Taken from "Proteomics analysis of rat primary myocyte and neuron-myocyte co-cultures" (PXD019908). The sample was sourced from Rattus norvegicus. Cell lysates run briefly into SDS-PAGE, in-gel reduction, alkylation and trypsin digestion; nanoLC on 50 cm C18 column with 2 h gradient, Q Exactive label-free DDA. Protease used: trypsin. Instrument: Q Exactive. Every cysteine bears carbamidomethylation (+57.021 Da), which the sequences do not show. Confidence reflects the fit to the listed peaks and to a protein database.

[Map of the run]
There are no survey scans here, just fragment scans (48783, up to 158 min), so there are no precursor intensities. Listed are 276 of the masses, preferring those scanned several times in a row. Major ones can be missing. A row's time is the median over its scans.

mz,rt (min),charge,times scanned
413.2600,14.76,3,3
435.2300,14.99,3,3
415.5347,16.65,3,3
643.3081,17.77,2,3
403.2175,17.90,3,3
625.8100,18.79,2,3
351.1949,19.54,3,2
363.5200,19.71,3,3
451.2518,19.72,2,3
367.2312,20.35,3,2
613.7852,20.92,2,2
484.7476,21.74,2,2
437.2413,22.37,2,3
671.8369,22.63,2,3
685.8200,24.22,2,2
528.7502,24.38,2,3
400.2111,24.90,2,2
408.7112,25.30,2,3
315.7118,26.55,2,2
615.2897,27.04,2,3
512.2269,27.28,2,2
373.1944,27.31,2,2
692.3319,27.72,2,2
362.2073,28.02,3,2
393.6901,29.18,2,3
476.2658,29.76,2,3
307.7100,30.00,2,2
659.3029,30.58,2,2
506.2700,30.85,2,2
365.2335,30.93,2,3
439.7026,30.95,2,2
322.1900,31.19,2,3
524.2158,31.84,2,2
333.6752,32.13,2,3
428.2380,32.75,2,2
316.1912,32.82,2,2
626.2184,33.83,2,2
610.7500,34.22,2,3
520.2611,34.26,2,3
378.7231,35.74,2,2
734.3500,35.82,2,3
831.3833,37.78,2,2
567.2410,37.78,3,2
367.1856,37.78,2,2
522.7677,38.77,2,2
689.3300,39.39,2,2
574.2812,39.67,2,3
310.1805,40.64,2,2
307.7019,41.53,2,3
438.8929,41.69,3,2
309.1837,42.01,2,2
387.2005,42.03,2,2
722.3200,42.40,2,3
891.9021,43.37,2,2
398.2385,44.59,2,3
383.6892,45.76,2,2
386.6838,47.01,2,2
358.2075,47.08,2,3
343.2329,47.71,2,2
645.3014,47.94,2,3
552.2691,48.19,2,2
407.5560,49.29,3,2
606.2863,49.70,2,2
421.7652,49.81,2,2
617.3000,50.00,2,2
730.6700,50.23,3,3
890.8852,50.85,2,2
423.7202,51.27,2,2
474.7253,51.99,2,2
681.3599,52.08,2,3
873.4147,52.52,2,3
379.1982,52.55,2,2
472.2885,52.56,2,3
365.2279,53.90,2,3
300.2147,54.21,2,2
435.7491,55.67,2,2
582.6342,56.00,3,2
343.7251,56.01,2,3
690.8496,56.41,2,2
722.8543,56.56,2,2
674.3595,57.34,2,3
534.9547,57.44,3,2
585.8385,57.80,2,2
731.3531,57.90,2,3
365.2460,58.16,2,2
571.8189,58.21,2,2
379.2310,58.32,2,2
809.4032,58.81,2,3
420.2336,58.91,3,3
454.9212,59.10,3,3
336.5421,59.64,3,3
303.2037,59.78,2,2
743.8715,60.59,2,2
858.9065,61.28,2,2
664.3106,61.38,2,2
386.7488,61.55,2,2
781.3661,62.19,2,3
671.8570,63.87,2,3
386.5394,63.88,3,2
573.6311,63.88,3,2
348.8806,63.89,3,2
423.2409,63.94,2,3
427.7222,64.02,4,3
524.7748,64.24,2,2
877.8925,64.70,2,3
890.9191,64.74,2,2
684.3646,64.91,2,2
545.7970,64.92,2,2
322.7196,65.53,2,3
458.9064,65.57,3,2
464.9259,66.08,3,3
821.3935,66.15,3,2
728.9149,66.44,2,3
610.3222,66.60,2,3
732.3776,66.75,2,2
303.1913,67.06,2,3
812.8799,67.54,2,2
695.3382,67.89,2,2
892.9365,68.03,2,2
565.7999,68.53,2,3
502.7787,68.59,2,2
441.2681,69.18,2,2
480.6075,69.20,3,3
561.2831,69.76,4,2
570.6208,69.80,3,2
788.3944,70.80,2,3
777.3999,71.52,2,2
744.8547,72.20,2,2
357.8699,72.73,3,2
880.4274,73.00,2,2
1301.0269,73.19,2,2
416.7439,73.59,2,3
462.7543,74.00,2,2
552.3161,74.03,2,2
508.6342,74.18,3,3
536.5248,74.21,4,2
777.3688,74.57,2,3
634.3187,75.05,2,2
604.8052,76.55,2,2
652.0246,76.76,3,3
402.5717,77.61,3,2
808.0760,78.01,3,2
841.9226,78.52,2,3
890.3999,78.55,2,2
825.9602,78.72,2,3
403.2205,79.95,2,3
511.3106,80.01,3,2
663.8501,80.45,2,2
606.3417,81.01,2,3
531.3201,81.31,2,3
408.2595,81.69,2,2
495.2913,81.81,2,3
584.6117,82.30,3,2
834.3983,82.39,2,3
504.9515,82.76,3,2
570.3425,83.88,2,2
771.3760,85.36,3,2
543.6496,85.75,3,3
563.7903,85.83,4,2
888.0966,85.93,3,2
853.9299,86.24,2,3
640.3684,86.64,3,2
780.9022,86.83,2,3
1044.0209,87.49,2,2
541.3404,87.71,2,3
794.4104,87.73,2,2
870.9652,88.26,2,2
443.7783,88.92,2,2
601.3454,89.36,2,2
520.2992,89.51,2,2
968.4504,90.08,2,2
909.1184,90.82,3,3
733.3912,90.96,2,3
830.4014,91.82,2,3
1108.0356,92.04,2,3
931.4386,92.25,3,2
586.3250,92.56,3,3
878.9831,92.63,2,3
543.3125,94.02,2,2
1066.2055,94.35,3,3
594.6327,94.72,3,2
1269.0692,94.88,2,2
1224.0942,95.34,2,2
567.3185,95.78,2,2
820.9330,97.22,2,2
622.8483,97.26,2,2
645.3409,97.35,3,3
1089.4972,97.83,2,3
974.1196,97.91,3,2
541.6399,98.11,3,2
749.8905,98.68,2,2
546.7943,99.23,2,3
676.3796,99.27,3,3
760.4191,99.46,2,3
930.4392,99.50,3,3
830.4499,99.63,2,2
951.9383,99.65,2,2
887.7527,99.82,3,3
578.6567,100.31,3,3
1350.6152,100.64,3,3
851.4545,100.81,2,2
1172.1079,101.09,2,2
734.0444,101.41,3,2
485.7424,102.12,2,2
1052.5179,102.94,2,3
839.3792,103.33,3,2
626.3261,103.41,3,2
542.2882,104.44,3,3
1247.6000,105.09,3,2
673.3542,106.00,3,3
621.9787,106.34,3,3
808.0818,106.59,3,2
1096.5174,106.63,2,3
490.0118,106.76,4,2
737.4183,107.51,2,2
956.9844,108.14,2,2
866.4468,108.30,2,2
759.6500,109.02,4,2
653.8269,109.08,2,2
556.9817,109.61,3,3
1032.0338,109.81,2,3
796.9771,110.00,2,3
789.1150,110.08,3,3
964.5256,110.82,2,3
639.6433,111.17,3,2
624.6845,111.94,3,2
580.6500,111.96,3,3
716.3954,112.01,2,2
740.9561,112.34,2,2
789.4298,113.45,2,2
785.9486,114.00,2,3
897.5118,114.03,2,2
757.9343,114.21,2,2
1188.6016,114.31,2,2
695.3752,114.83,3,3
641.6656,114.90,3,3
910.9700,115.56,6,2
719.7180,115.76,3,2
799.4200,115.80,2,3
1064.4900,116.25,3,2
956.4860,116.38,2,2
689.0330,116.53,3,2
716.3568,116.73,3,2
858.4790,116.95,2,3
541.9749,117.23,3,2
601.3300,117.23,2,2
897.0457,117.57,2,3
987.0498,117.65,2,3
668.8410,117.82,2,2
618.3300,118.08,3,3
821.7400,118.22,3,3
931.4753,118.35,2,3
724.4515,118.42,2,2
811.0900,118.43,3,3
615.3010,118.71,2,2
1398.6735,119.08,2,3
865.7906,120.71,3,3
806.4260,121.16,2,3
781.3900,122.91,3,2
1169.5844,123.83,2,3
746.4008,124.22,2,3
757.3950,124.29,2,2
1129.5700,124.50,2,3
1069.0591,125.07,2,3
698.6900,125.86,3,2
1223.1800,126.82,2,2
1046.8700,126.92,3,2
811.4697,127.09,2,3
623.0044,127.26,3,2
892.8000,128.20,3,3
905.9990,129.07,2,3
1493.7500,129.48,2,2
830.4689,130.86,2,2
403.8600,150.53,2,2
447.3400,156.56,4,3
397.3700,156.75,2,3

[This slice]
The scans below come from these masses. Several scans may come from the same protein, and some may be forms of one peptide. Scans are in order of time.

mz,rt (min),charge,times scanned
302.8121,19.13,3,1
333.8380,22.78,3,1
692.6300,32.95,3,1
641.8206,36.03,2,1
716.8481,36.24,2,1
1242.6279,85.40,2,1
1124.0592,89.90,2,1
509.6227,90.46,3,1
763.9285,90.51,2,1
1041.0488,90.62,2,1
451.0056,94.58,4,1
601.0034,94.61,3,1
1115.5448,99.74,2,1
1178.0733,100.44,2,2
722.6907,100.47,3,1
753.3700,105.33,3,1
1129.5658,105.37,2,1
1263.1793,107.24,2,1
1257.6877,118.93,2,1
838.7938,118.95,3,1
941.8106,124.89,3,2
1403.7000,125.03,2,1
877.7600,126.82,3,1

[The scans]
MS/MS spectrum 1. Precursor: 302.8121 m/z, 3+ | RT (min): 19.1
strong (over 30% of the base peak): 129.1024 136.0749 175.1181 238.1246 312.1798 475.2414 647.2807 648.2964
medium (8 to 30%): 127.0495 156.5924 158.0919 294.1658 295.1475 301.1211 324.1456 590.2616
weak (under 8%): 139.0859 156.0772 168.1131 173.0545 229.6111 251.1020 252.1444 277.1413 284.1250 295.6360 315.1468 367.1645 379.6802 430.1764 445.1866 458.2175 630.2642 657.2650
Suggested sequence: MKGDYHR
Estimated confidence: 99%
Source protein: 14-3-3 protein epsilon (Ywhae, P62260)
Peaks accounted for: imm. Y at 136.0749 | y2++ at 156.5924 | y1-NH3 at 158.0919 | GD internal at 173.0545 | y1 at 175.1181 | y3-NH3++ at 229.6111 | y3++ at 238.1246 | y2-H2O at 294.1658 | y2-NH3 at 295.1475 | y4++ at 295.6360 | y2 at 312.1798 | y5-H2O++ at 315.1468 | y5++ at 324.1456 | y6-NH3++ at 379.6802 | y3-NH3 at 458.2175 | y3 at 475.2414 | y4 at 590.2616 | y5-NH3 at 630.2642 | y5 at 647.2807

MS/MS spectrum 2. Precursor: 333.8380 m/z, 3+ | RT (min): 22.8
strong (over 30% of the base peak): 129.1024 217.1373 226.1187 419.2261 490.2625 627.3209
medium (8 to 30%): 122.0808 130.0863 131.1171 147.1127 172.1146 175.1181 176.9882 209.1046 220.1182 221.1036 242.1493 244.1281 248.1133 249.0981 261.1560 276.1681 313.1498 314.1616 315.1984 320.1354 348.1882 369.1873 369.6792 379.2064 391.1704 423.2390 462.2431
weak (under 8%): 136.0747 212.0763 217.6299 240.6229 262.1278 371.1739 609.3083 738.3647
Suggested sequence: MLQHAASNK
Estimated confidence: 99%
Source protein: IQ motif containing GTPase activating protein 1 (Iqgap1, A0A8I6AJK7)
Peaks accounted for: y1-H2O at 129.1024 | y1-NH3 at 130.0863 | y1 at 147.1127 | a2 at 217.1373 | y2-NH3 at 244.1281 | y2 at 261.1560 | y6++ at 314.1616 | y3 at 348.1882 | y7-H2O++ at 369.1873 | y7-NH3++ at 369.6792 | LQH internal at 379.2064 | y4 at 419.2261 | y5 at 490.2625 | y6-H2O at 609.3083 | y6 at 627.3209

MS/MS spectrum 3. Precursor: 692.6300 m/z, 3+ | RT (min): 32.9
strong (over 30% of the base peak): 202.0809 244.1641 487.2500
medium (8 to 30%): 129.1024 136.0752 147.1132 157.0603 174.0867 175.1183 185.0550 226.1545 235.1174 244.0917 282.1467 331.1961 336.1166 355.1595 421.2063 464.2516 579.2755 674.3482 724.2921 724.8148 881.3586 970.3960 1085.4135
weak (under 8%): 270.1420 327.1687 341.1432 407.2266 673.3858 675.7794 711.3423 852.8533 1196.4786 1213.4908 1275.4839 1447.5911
Suggested sequence: SNLGADAPHQN[Deamidated]GECHPNEK
Estimated confidence: 98%
Source protein: Heat shock protein 105 kDa (Hsph1, Q66HA8)
Peaks accounted for: y1-H2O at 129.1024 | y1 at 147.1132 | a2 at 174.0867 | b2-NH3 at 185.0550 | b2 at 202.0809 | PH internal at 235.1174 | QN[Deamidated] internal at 244.0917 | PNE internal at 341.1432 | b4-NH3 at 355.1595 | y4 at 487.2500 | y11++ at 675.7794 | y12++ at 724.2921 | y15++ at 852.8533 | y16++ at 881.3586 | y8 at 970.3960 | y9 at 1085.4135 | y10-NH3 at 1196.4786 | y10 at 1213.4908 | y12 at 1447.5911

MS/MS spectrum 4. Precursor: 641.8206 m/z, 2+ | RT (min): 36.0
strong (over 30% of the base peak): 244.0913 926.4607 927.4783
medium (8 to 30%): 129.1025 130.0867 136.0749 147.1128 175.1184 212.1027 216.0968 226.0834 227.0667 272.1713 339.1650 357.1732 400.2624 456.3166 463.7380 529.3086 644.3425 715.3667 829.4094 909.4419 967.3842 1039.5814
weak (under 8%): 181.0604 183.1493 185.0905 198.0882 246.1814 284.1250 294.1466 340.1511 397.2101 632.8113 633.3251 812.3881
Suggested sequence: QDLPNADEKPR
Estimated confidence: 99%
Source protein: Heat shock protein 105 kDa (Hsph1, Q66HA8)
Peaks accounted for: y1 at 175.1184 | PN internal at 212.1027 | a2 at 216.0968 | b2-H2O at 226.0834 | b2-NH3 at 227.0667 | b2 at 244.0913 | y2 at 272.1713 | b3-H2O at 339.1650 | b3-NH3 at 340.1511 | b3 at 357.1732 | y3 at 400.2624 | y8++ at 463.7380 | y4 at 529.3086 | parent-H2O++ at 632.8113 | y5 at 644.3425 | y6 at 715.3667 | y7-NH3 at 812.3881 | y7 at 829.4094 | y8-NH3 at 909.4419 | y8 at 926.4607

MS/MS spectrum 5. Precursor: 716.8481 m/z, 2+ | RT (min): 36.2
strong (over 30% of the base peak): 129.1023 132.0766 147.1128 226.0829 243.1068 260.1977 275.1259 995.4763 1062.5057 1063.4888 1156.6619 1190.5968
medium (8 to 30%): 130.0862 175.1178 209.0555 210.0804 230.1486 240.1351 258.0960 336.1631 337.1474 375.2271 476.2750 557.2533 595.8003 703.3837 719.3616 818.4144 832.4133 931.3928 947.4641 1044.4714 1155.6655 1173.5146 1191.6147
Suggested sequence: NQKDEVNETDLK
Estimated confidence: 99%
Source protein: Amino acid transporter heavy chain SLC3A2 (Slc3a2, Q794F9)
Peaks accounted for: y1-H2O at 129.1023 | y1-NH3 at 130.0862 | y1 at 147.1128 | b2-NH3 at 226.0829 | b2 at 243.1068 | y2 at 260.1977 | y3 at 375.2271 | y4 at 476.2750 | y10++ at 595.8003 | y6 at 719.3616 | y7 at 818.4144 | y8 at 947.4641 | y9-H2O at 1044.4714 | y9 at 1062.5057 | b10 at 1173.5146 | y10 at 1190.5968

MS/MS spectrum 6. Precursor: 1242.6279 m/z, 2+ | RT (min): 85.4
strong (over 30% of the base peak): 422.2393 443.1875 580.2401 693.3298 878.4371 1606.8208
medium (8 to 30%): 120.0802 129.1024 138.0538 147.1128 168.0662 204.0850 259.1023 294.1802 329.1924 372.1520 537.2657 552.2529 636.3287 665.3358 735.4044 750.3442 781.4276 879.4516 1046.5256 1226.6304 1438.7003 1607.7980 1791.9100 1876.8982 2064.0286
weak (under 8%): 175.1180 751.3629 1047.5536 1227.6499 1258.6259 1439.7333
Suggested sequence: [Acetyl]-ASGNAHIGKPAPDFTATAVVDGAFK
Estimated confidence: 99%
Source protein: a variant or close relative of Peroxiredoxin-2 (Prdx2, P35704)
Peaks accounted for: imm. F at 120.0802 | y1-H2O at 129.1024 | y1 at 147.1128 | SGN internal at 259.1023 | y2 at 294.1802 | b4 at 372.1520 | y4 at 422.2393 | b5 at 443.1875 | y5 at 537.2657 | a6 at 552.2529 | b6 at 580.2401 | y6 at 636.3287 | a7 at 665.3358 | b7 at 693.3298 | y7 at 735.4044 | b8 at 750.3442 | b9 at 878.4371 | b11 at 1046.5256 | y12 at 1226.6304 | b13 at 1258.6259 | y14 at 1438.7003 | y16 at 1606.8208 | y18 at 1791.9100

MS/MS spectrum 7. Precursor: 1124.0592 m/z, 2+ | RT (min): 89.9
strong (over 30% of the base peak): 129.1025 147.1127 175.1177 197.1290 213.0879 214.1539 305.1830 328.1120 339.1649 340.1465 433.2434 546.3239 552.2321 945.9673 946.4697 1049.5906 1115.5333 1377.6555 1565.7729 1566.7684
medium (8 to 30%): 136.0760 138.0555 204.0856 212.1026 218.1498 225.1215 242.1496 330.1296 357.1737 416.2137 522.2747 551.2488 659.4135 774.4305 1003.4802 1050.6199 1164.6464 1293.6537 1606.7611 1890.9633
Suggested sequence: QIDPDLGSQEDFKDLLQSAK
Estimated confidence: 99%
Source protein: Amino acid transporter heavy chain SLC3A2 (Slc3a2, Q794F9)
Peaks accounted for: y1-H2O at 129.1025 | y1 at 147.1127 | DP internal at 213.0879 | a2 at 214.1539 | y2 at 218.1498 | b2-NH3 at 225.1215 | b2 at 242.1496 | y3 at 305.1830 | DPD internal at 328.1120 | b3-H2O at 339.1649 | b3-NH3 at 340.1465 | b3 at 357.1737 | y4-NH3 at 416.2137 | y4 at 433.2434 | y5 at 546.3239 | b5-H2O at 551.2488 | b5-NH3 at 552.2321 | y6 at 659.4135 | y7 at 774.4305 | y17++ at 945.9673 | y17++ isotope at 946.4697 | y18++ at 1003.4802 | y9 at 1049.5906 | parent-NH3++ at 1115.5333 | y10 at 1164.6464 | y11 at 1293.6537 | y14 at 1565.7729 | y14 isotope at 1566.7684 | y17 at 1890.9633

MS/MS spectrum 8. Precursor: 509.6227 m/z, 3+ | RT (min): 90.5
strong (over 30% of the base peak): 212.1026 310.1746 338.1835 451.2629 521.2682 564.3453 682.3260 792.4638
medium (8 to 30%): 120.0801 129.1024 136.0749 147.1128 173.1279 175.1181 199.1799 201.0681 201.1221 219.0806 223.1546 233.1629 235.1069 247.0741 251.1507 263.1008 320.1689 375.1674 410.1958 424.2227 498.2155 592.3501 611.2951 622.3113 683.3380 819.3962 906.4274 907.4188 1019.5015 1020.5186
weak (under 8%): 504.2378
Suggested sequence: SIHIILDLTPNYK
Estimated confidence: 99%
Source protein: Amino acid transporter heavy chain SLC3A2 (Slc3a2, Q794F9)
Peaks accounted for: y1-H2O at 129.1024 | imm. Y at 136.0749 | y1 at 147.1128 | a2 at 173.1279 | b2 at 201.1221 | PN internal at 212.1026 | IH-CO internal at 223.1546 | IH internal at 251.1507 | y2 at 310.1746 | b3-H2O at 320.1689 | b3 at 338.1835 | PNY internal at 375.1674 | y3 at 424.2227 | b4 at 451.2629 | y4-NH3 at 504.2378 | y4 at 521.2682 | b5 at 564.3453 | y5 at 622.3113 | b7 at 792.4638

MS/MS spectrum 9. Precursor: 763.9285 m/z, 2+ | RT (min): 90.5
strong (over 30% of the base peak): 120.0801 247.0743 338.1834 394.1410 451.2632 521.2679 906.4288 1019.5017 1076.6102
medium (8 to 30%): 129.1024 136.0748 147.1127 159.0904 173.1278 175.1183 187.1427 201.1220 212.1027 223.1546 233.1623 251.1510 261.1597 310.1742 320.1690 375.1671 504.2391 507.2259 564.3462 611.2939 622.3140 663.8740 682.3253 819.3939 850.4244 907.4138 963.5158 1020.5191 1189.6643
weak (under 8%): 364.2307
Same neutral mass as scan 8, in a different charge state and at about the same time. Recurring here: that scan's b2, b3, b4, b5, y1, y2, y4 and y5.
Suggested sequence: SIHIILDLTPNYK
Estimated confidence: 99%
Source protein: Amino acid transporter heavy chain SLC3A2 (Slc3a2, Q794F9)
Peaks accounted for: y1-H2O at 129.1024 | imm. Y at 136.0748 | y1 at 147.1127 | a2 at 173.1278 | b2 at 201.1220 | PN internal at 212.1027 | IH-CO internal at 223.1546 | IH internal at 251.1510 | y2 at 310.1742 | b3-H2O at 320.1690 | b3 at 338.1834 | IHI internal at 364.2307 | b4 at 451.2632 | y4-NH3 at 504.2391 | y4 at 521.2679 | b5 at 564.3462 | y5 at 622.3140 | y11++ at 663.8740 | y7 at 850.4244 | y8 at 963.5158 | y10 at 1189.6643

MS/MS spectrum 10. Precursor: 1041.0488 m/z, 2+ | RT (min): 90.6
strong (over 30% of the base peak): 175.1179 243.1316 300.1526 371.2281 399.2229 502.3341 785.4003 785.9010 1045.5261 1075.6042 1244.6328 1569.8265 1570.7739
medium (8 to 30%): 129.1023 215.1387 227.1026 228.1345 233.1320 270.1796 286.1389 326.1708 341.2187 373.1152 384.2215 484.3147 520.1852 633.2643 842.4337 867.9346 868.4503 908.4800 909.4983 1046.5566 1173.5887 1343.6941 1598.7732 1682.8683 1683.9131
Suggested sequence: LEGVLPEVAQHYQDTLIR
Estimated confidence: 99%
Source protein: IQ motif containing GTPase activating protein 1 (Iqgap1, A0A8I6AJK7)
Peaks accounted for: y1 at 175.1179 | a2 at 215.1387 | PE internal at 227.1026 | b2 at 243.1316 | GVL internal at 270.1796 | EGV internal at 286.1389 | b3 at 300.1526 | PEV internal at 326.1708 | a4 at 371.2281 | b4 at 399.2229 | y4-H2O at 484.3147 | y4 at 502.3341 | y13++ at 785.4003 | y13++ isotope at 785.9010 | y7 at 908.4800 | y8 at 1045.5261 | y9 at 1173.5887 | y10 at 1244.6328 | y11 at 1343.6941 | y13 at 1569.8265 | y14 at 1682.8683

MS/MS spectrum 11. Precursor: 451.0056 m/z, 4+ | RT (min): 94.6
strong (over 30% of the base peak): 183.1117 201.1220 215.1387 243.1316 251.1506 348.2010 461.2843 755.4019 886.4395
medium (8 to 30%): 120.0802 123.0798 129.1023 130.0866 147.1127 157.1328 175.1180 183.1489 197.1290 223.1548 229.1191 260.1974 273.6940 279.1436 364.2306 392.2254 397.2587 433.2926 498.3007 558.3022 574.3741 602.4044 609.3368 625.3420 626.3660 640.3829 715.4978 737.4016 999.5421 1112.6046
Suggested sequence: IEVPLHLLMEQTHLK
Estimated confidence: 99%
Source protein: Heat shock protein 105 kDa (Hsph1, Q66HA8)
Peaks accounted for: y1-H2O at 129.1023 | y1-NH3 at 130.0866 | y1 at 147.1127 | a2 at 215.1387 | b2 at 243.1316 | y2 at 260.1974 | PLH internal at 348.2010 | y3 at 397.2587 | PLHL internal at 461.2843 | y4 at 498.3007 | PLHLL internal at 574.3741 | y5-NH3 at 609.3368 | y10++ at 625.3420 | y5 at 626.3660 | y6-H2O at 737.4016 | y6 at 755.4019 | y7 at 886.4395 | y8 at 999.5421 | y9 at 1112.6046

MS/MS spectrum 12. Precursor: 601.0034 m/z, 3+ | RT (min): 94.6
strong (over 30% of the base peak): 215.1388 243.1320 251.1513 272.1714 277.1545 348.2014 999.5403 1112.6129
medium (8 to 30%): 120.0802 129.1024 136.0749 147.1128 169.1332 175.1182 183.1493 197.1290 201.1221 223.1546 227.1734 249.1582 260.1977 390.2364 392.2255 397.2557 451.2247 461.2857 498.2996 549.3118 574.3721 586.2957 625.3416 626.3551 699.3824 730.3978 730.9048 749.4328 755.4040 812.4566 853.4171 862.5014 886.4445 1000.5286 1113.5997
The same neutral mass as scan 11, at another charge and at about the same time. Recurring here: scan 11's y3, y4, y5, y6, y7, y8, y9 and y10++.
Suggested sequence: IEVPLHLLMEQTHLK
Estimated confidence: 99%
Source protein: Heat shock protein 105 kDa (Hsph1, Q66HA8)
Peaks accounted for: y1-H2O at 129.1024 | y1 at 147.1128 | a2 at 215.1388 | b2 at 243.1320 | y2 at 260.1977 | PLH internal at 348.2014 | y3 at 397.2557 | PLHL internal at 461.2857 | y4 at 498.2996 | PLHLL internal at 574.3721 | y10++ at 625.3416 | y5 at 626.3551 | y12++ at 730.3978 | y12++ isotope at 730.9048 | y6 at 755.4040 | y7 at 886.4445 | y8 at 999.5403 | y9 at 1112.6129

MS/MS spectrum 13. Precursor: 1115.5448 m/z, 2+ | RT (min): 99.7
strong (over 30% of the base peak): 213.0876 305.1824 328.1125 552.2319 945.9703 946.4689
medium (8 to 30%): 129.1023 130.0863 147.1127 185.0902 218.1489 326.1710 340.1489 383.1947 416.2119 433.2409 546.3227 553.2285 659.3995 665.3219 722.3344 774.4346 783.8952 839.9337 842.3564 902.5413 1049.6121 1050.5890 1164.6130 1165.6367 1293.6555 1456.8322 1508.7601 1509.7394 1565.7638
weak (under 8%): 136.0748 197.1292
Against scan 7, the neutral mass is about 17.03 Da lighter. Recurring here: scan 7's y4, y5, y6, y7, y9, y11, y14 and y17++. Moved by the same mass: that scan's b3 to 340.1489.
Suggested sequence: [Gln->pyro-Glu]-QIDPDLGSQEDFKDLLQSAK
Estimated confidence: 99%
Source protein: Amino acid transporter heavy chain SLC3A2 (Slc3a2, Q794F9)
Peaks accounted for: y1-H2O at 129.1023 | y1-NH3 at 130.0863 | y1 at 147.1127 | DP-CO internal at 185.0902 | a2 at 197.1292 | DP internal at 213.0876 | y2 at 218.1489 | y3 at 305.1824 | IDP internal at 326.1710 | DPD internal at 328.1125 | b3 at 340.1489 | PDLG internal at 383.1947 | y4-NH3 at 416.2119 | y4 at 433.2409 | y5 at 546.3227 | b5 at 552.2319 | y6 at 659.3995 | b6 at 665.3219 | b7 at 722.3344 | y7 at 774.4346 | y15++ at 839.9337 | y8 at 902.5413 | y17++ at 945.9703 | y17++ isotope at 946.4689 | y9 at 1049.6121 | y10 at 1164.6130 | y11 at 1293.6555 | y13 at 1508.7601 | y14 at 1565.7638

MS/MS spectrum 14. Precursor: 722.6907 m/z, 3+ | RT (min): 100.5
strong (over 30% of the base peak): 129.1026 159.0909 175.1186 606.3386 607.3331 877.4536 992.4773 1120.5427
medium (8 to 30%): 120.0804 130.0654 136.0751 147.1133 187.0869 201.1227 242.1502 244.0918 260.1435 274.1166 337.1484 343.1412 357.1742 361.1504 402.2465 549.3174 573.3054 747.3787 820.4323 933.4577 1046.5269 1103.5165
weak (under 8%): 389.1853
Suggested sequence: MKEALSSWLQDGVDGFQVR
Estimated confidence: 99%
Source protein: Amino acid transporter heavy chain SLC3A2 (Slc3a2, Q794F9)
Peaks accounted for: imm. F at 120.0804 | imm. W at 159.0909 | y1 at 175.1186 | LS internal at 201.1227 | LQ internal at 242.1502 | QD internal at 244.0918 | b2 at 260.1435 | SW internal at 274.1166 | SSW-H2O internal at 343.1412 | LQD internal at 357.1742 | SSW internal at 361.1504 | b3 at 389.1853 | y3 at 402.2465 | y4 at 549.3174 | b5 at 573.3054 | y5 at 606.3386 | b7 at 747.3787 | y7 at 820.4323 | y8 at 877.4536 | b8 at 933.4577 | y9 at 992.4773 | b9 at 1046.5269 | y10-NH3 at 1103.5165 | y10 at 1120.5427

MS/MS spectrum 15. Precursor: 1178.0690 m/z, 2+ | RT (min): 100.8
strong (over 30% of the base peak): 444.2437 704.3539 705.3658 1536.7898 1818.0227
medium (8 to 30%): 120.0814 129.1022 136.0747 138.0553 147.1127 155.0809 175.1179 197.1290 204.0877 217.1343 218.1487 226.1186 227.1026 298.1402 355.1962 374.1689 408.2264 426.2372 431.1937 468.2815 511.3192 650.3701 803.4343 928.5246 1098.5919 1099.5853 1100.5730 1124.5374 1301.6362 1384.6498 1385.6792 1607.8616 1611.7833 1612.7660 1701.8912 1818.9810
Suggested sequence: GPFELEAFYSDPQAVPYPEAK
Estimated confidence: 99%
Source protein: Heat shock protein 105 kDa (Hsph1, Q66HA8)
Peaks accounted for: imm. F at 120.0814 | y1-H2O at 129.1022 | imm. Y at 136.0747 | y1 at 147.1127 | b2 at 155.0809 | VP internal at 197.1290 | y2 at 218.1487 | PQ internal at 226.1186 | PE internal at 227.1026 | PEA internal at 298.1402 | PFE internal at 374.1689 | y4-H2O at 426.2372 | b4 at 431.1937 | y4 at 444.2437 | y6 at 704.3539 | y7 at 803.4343 | y10 at 1099.5853 | y12 at 1301.6362 | y14 at 1611.7833

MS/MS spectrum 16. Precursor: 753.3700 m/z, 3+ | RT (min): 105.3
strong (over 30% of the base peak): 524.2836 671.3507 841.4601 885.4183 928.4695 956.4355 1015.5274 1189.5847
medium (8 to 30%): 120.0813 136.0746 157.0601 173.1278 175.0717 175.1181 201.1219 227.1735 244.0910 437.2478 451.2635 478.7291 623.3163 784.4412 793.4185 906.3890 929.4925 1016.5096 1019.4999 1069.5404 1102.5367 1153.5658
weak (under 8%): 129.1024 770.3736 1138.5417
Suggested sequence: SLLHGDFDALSSSSGLFSYVR
Estimated confidence: 99%
Source protein: Amino acid transporter heavy chain SLC3A2 (Slc3a2, Q794F9)
Peaks accounted for: imm. F at 120.0813 | imm. Y at 136.0746 | SS-H2O internal at 157.0601 | a2 at 173.1278 | SS internal at 175.0717 | y1 at 175.1181 | b2 at 201.1219 | LL internal at 227.1735 | y3 at 437.2478 | b4 at 451.2635 | b9++ at 478.7291 | y4 at 524.2836 | b6 at 623.3163 | y5 at 671.3507 | b7 at 770.3736 | y6 at 784.4412 | y7 at 841.4601 | b8 at 885.4183 | b9 at 956.4355 | y9 at 1015.5274 | b10 at 1069.5404 | y10 at 1102.5367 | b11-H2O at 1138.5417 | y11 at 1189.5847

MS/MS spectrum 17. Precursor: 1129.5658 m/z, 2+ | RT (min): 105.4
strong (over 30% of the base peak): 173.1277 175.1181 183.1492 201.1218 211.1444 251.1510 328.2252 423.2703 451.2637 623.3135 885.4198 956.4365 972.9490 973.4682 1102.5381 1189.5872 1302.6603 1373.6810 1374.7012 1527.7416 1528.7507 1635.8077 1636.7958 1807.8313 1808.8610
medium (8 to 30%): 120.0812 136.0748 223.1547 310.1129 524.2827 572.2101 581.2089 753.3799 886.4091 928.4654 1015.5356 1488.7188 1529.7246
Same neutral mass as scan 16, at another charge and at about the same time. Shared peaks include that scan's b6, b8, b9, y1, y4, y9, y10 and y11.
Suggested sequence: SLLHGDFDALSSSSGLFSYVR
Estimated confidence: 90%
Source protein: Amino acid transporter heavy chain SLC3A2 (Slc3a2, Q794F9)
Peaks accounted for: imm. F at 120.0812 | imm. Y at 136.0748 | a2 at 173.1277 | y1 at 175.1181 | b2 at 201.1218 | LH-CO internal at 223.1547 | LH internal at 251.1510 | HGD internal at 310.1129 | a4 at 423.2703 | b4 at 451.2637 | y4 at 524.2827 | b6 at 623.3135 | b8 at 885.4198 | y8 at 928.4654 | b9 at 956.4365 | y18++ at 972.9490 | y9 at 1015.5356 | y10 at 1102.5381 | y11 at 1189.5872 | y12 at 1302.6603 | y13 at 1373.6810 | y14 at 1488.7188 | y15 at 1635.8077 | y17 at 1807.8313

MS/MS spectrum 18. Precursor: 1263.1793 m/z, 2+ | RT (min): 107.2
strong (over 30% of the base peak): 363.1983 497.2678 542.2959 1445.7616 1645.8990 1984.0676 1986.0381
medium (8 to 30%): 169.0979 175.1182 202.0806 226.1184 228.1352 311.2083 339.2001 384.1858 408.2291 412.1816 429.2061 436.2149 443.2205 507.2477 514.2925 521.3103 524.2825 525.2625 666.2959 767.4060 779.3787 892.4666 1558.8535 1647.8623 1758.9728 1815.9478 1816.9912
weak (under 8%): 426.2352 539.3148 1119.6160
Suggested sequence: VGASNLPAGISLPASANLLLSTDSTR
Estimated confidence: 99%
Source protein: Amino acid transporter heavy chain SLC3A2 (Slc3a2, Q794F9)
Peaks accounted for: PA internal at 169.0979 | y1 at 175.1182 | SN internal at 202.0806 | PAG internal at 226.1184 | b3 at 228.1352 | LPAG internal at 339.2001 | y3 at 363.1983 | b5-NH3 at 412.1816 | PAGIS internal at 426.2352 | b5 at 429.2061 | b6-H2O at 524.2825 | b6-NH3 at 525.2625 | PAGISL internal at 539.3148 | b6 at 542.2959 | y6 at 666.2959 | b9 at 767.4060 | y7 at 779.3787 | y8 at 892.4666 | y10 at 1119.6160 | y14 at 1445.7616 | y15 at 1558.8535 | y16 at 1645.8990 | y17 at 1758.9728 | y18 at 1815.9478 | y20 at 1984.0676

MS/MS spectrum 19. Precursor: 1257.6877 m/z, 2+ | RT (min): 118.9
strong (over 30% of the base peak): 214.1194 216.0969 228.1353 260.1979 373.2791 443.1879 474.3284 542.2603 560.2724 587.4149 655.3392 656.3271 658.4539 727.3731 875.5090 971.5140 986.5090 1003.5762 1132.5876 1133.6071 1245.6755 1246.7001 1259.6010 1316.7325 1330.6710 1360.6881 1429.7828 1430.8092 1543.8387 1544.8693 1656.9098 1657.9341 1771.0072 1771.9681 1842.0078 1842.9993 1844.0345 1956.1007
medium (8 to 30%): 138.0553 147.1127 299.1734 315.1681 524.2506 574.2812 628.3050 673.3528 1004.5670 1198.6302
Suggested sequence: VNTSSALANINLALEQGCALTLLK
Estimated confidence: 90%
Source protein: IQ motif containing GTPase activating protein 1 (Iqgap1, A0A8I6AJK7)
Peaks accounted for: y1 at 147.1127 | b2 at 214.1194 | NT internal at 216.0969 | NI internal at 228.1353 | y2 at 260.1979 | LAN internal at 299.1734 | b3 at 315.1681 | y3 at 373.2791 | y4 at 474.3284 | b6-H2O at 542.2603 | b6 at 560.2724 | y5 at 587.4149 | b7-H2O at 655.3392 | b7-NH3 at 656.3271 | y6 at 658.4539 | b7 at 673.3528 | b8-NH3 at 727.3731 | y8 at 875.5090 | b10 at 971.5140 | y9 at 1003.5762 | y19-H2O++ at 1004.5670 | y10 at 1132.5876 | b12 at 1198.6302 | y11 at 1245.6755 | y12 at 1316.7325 | y13 at 1429.7828 | y14 at 1543.8387 | y15 at 1656.9098 | y16 at 1771.0072 | y17 at 1842.0078 | y17 isotope at 1842.9993

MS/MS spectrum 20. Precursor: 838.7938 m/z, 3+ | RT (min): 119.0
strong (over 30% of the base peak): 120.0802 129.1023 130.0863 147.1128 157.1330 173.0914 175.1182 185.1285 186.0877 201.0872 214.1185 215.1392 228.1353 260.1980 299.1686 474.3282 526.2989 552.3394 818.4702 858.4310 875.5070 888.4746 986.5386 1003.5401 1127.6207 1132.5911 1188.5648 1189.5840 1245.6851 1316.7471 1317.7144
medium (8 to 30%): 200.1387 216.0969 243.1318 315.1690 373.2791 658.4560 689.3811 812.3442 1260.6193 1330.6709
Same neutral mass as scan 19, at another charge and at about the same time. Shared peaks include that scan's y2, y3, y4, y6, y8, y10, y11 and y12.
Suggested sequence: VNTSSALANINLALEQGCALTLLK
Estimated confidence: 90%
Source protein: IQ motif containing GTPase activating protein 1 (Iqgap1, A0A8I6AJK7)
Peaks accounted for: y1-H2O at 129.1023 | y1-NH3 at 130.0863 | y1 at 147.1128 | AL-CO internal at 157.1330 | AL internal at 185.1285 | AN internal at 186.0877 | NI-CO internal at 200.1387 | b2 at 214.1185 | LT internal at 215.1392 | NT internal at 216.0969 | NI internal at 228.1353 | LE internal at 243.1318 | y2 at 260.1980 | LAN internal at 299.1686 | b3 at 315.1690 | y3 at 373.2791 | y4 at 474.3282 | y6 at 658.4560 | y7 at 818.4702 | b9 at 858.4310 | y8 at 875.5070 | y9-NH3 at 986.5386 | y10 at 1132.5911 | y11 at 1245.6851 | y12 at 1316.7471

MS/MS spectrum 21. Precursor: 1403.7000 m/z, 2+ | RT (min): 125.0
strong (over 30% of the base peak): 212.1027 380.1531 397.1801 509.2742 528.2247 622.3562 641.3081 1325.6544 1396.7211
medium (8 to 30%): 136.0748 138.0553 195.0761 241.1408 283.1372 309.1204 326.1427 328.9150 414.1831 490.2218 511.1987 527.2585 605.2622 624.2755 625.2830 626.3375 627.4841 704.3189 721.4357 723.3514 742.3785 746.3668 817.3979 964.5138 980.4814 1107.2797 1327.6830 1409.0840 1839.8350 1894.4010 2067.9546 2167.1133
Suggested sequence: NPNAMLVN[Deamidated]LEEALAPTYQDVLYQAK
Estimated confidence: 45%
Not ruled out: NPNAMLVNLEEALAPTYQDVLYQAK via the M+1 peak 40%
Source protein: IQ motif containing GTPase activating protein 1 (Iqgap1, A0A8I6AJK7)
Peaks accounted for (best match): imm. Y at 136.0748 | b2-NH3 at 195.0761 | b2 at 212.1027 | b3-NH3 at 309.1204 | b3 at 326.1427 | b4-NH3 at 380.1531 | b4 at 397.1801 | PNAM internal at 414.1831 | y4 at 509.2742 | b5-NH3 at 511.1987 | b5 at 528.2247 | y5 at 622.3562 | b6-NH3 at 624.2755 | PNAMLV internal at 626.3375 | b6 at 641.3081 | y6 at 721.4357 | b7-NH3 at 723.3514 | y8 at 964.5138 | y11 at 1325.6544 | y12 at 1396.7211 | b19-H2O at 2067.9546

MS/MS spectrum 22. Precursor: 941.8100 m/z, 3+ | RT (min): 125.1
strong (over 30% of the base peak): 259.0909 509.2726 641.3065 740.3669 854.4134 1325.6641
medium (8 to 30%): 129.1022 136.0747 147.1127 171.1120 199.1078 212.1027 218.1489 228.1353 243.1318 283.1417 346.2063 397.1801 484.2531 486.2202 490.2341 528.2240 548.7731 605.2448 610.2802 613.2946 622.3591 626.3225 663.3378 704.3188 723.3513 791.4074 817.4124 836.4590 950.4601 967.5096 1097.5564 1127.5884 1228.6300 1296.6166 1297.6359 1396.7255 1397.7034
Suggested sequence: NPNAMLVNLEEALAP[Oxidation]TYQDVLYQAK via the M+2 peak
Estimated confidence: 99%
Source protein: IQ motif containing GTPase activating protein 1 (Iqgap1, A0A8I6AJK7)
Peaks accounted for: y1-H2O at 129.1022 | imm. Y at 136.0747 | y1 at 147.1127 | b2 at 212.1027 | y2 at 218.1489 | NL internal at 228.1353 | LE internal at 243.1318 | EE internal at 259.0909 | PNA internal at 283.1417 | y3 at 346.2063 | b4 at 397.1801 | NLEE internal at 486.2202 | y4 at 509.2726 | b5 at 528.2240 | y5 at 622.3591 | b6 at 641.3065 | b7-NH3 at 723.3513 | b7 at 740.3669 | y7 at 836.4590 | b8 at 854.4134 | b9-NH3 at 950.4601 | b9 at 967.5096 | y9 at 1127.5884 | y10 at 1228.6300 | b12 at 1296.6166

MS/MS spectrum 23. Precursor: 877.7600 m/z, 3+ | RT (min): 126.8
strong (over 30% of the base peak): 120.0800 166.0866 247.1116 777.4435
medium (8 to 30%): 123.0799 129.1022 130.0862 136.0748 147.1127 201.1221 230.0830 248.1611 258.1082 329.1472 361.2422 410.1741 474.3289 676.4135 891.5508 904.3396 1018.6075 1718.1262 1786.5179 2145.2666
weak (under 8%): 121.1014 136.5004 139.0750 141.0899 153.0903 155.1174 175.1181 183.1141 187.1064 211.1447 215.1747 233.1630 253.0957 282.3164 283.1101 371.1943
Suggested sequence: VM[Oxidation]YMDEDHLFSVEQITAMLLTK via the M+1 peak
Estimated confidence: 90%
Source protein: Heat shock protein 105 kDa (Hsph1, Q66HA8)
Peaks accounted for: imm. F at 120.0800 | y1-H2O at 129.1022 | y1-NH3 at 130.0862 | imm. Y at 136.0748 | y1 at 147.1127 | b2-CH4SO at 183.1141 | b2 at 247.1116 | y2 at 248.1611 | y3 at 361.2422 | EQI internal at 371.1943 | b3 at 410.1741 | y4 at 474.3289 | y6 at 676.4135 | y9 at 1018.6075

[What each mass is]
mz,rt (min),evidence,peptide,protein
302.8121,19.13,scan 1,MKGDYHR,Ywhae
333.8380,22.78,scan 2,MLQHAASNK,Iqgap1
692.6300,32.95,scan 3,SNLGADAPHQN[Deamidated]GECHPNEK,Hsph1
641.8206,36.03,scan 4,QDLPNADEKPR,Hsph1
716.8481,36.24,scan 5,NQKDEVNETDLK,Slc3a2
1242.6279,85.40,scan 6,[Acetyl]-ASGNAHIGKPAPDFTATAVVDGAFK,a variant or close relative of Prdx2
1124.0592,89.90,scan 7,QIDPDLGSQEDFKDLLQSAK,Slc3a2
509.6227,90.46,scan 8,SIHIILDLTPNYK,Slc3a2
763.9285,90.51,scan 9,SIHIILDLTPNYK,Slc3a2
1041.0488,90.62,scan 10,LEGVLPEVAQHYQDTLIR,Iqgap1
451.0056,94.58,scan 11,IEVPLHLLMEQTHLK,Hsph1
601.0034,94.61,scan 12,IEVPLHLLMEQTHLK,Hsph1
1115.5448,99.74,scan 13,[Gln->pyro-Glu]-QIDPDLGSQEDFKDLLQSAK,Slc3a2
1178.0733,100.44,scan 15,GPFELEAFYSDPQAVPYPEAK,Hsph1
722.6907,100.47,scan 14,MKEALSSWLQDGVDGFQVR,Slc3a2
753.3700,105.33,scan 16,SLLHGDFDALSSSSGLFSYVR,Slc3a2
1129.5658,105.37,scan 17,SLLHGDFDALSSSSGLFSYVR,Slc3a2
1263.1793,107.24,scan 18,VGASNLPAGISLPASANLLLSTDSTR,Slc3a2
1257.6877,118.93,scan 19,VNTSSALANINLALEQGCALTLLK,Iqgap1
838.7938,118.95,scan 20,VNTSSALANINLALEQGCALTLLK,Iqgap1
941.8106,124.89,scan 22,NPNAMLVNLEEALAP[Oxidation]TYQDVLYQAK via the M+2 peak,Iqgap1
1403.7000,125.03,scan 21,NPNAMLVN[Deamidated]LEEALAPTYQDVLYQAK (uncertain),Iqgap1
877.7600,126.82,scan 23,VM[Oxidation]YMDEDHLFSVEQITAMLLTK via the M+1 peak,Hsph1

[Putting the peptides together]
- Scans 2, 10, 19, 20, 21 and 22: 4 peptides of IQ motif containing GTPase activating protein 1 (Iqgap1, A0A8I6AJK7). These scans cover residues 361-385, 422-445, 687-704 and 1350-1358 of its 1776 residues.
- Scans 3, 4, 11, 12, 15 and 23: 5 peptides of Heat shock protein 105 kDa (Hsph1, Q66HA8). These scans cover residues 103-124, 186-196, 317-331, 438-458 and 832-850 of its 858 residues.
- Scans 5, 7, 8, 9, 13, 14, 16, 17 and 18: 6 peptides of Amino acid transporter heavy chain SLC3A2 (Slc3a2, Q794F9). These scans cover residues 160-191, 194-206, 224-242, 429-449 and 472-497 of its 527 residues.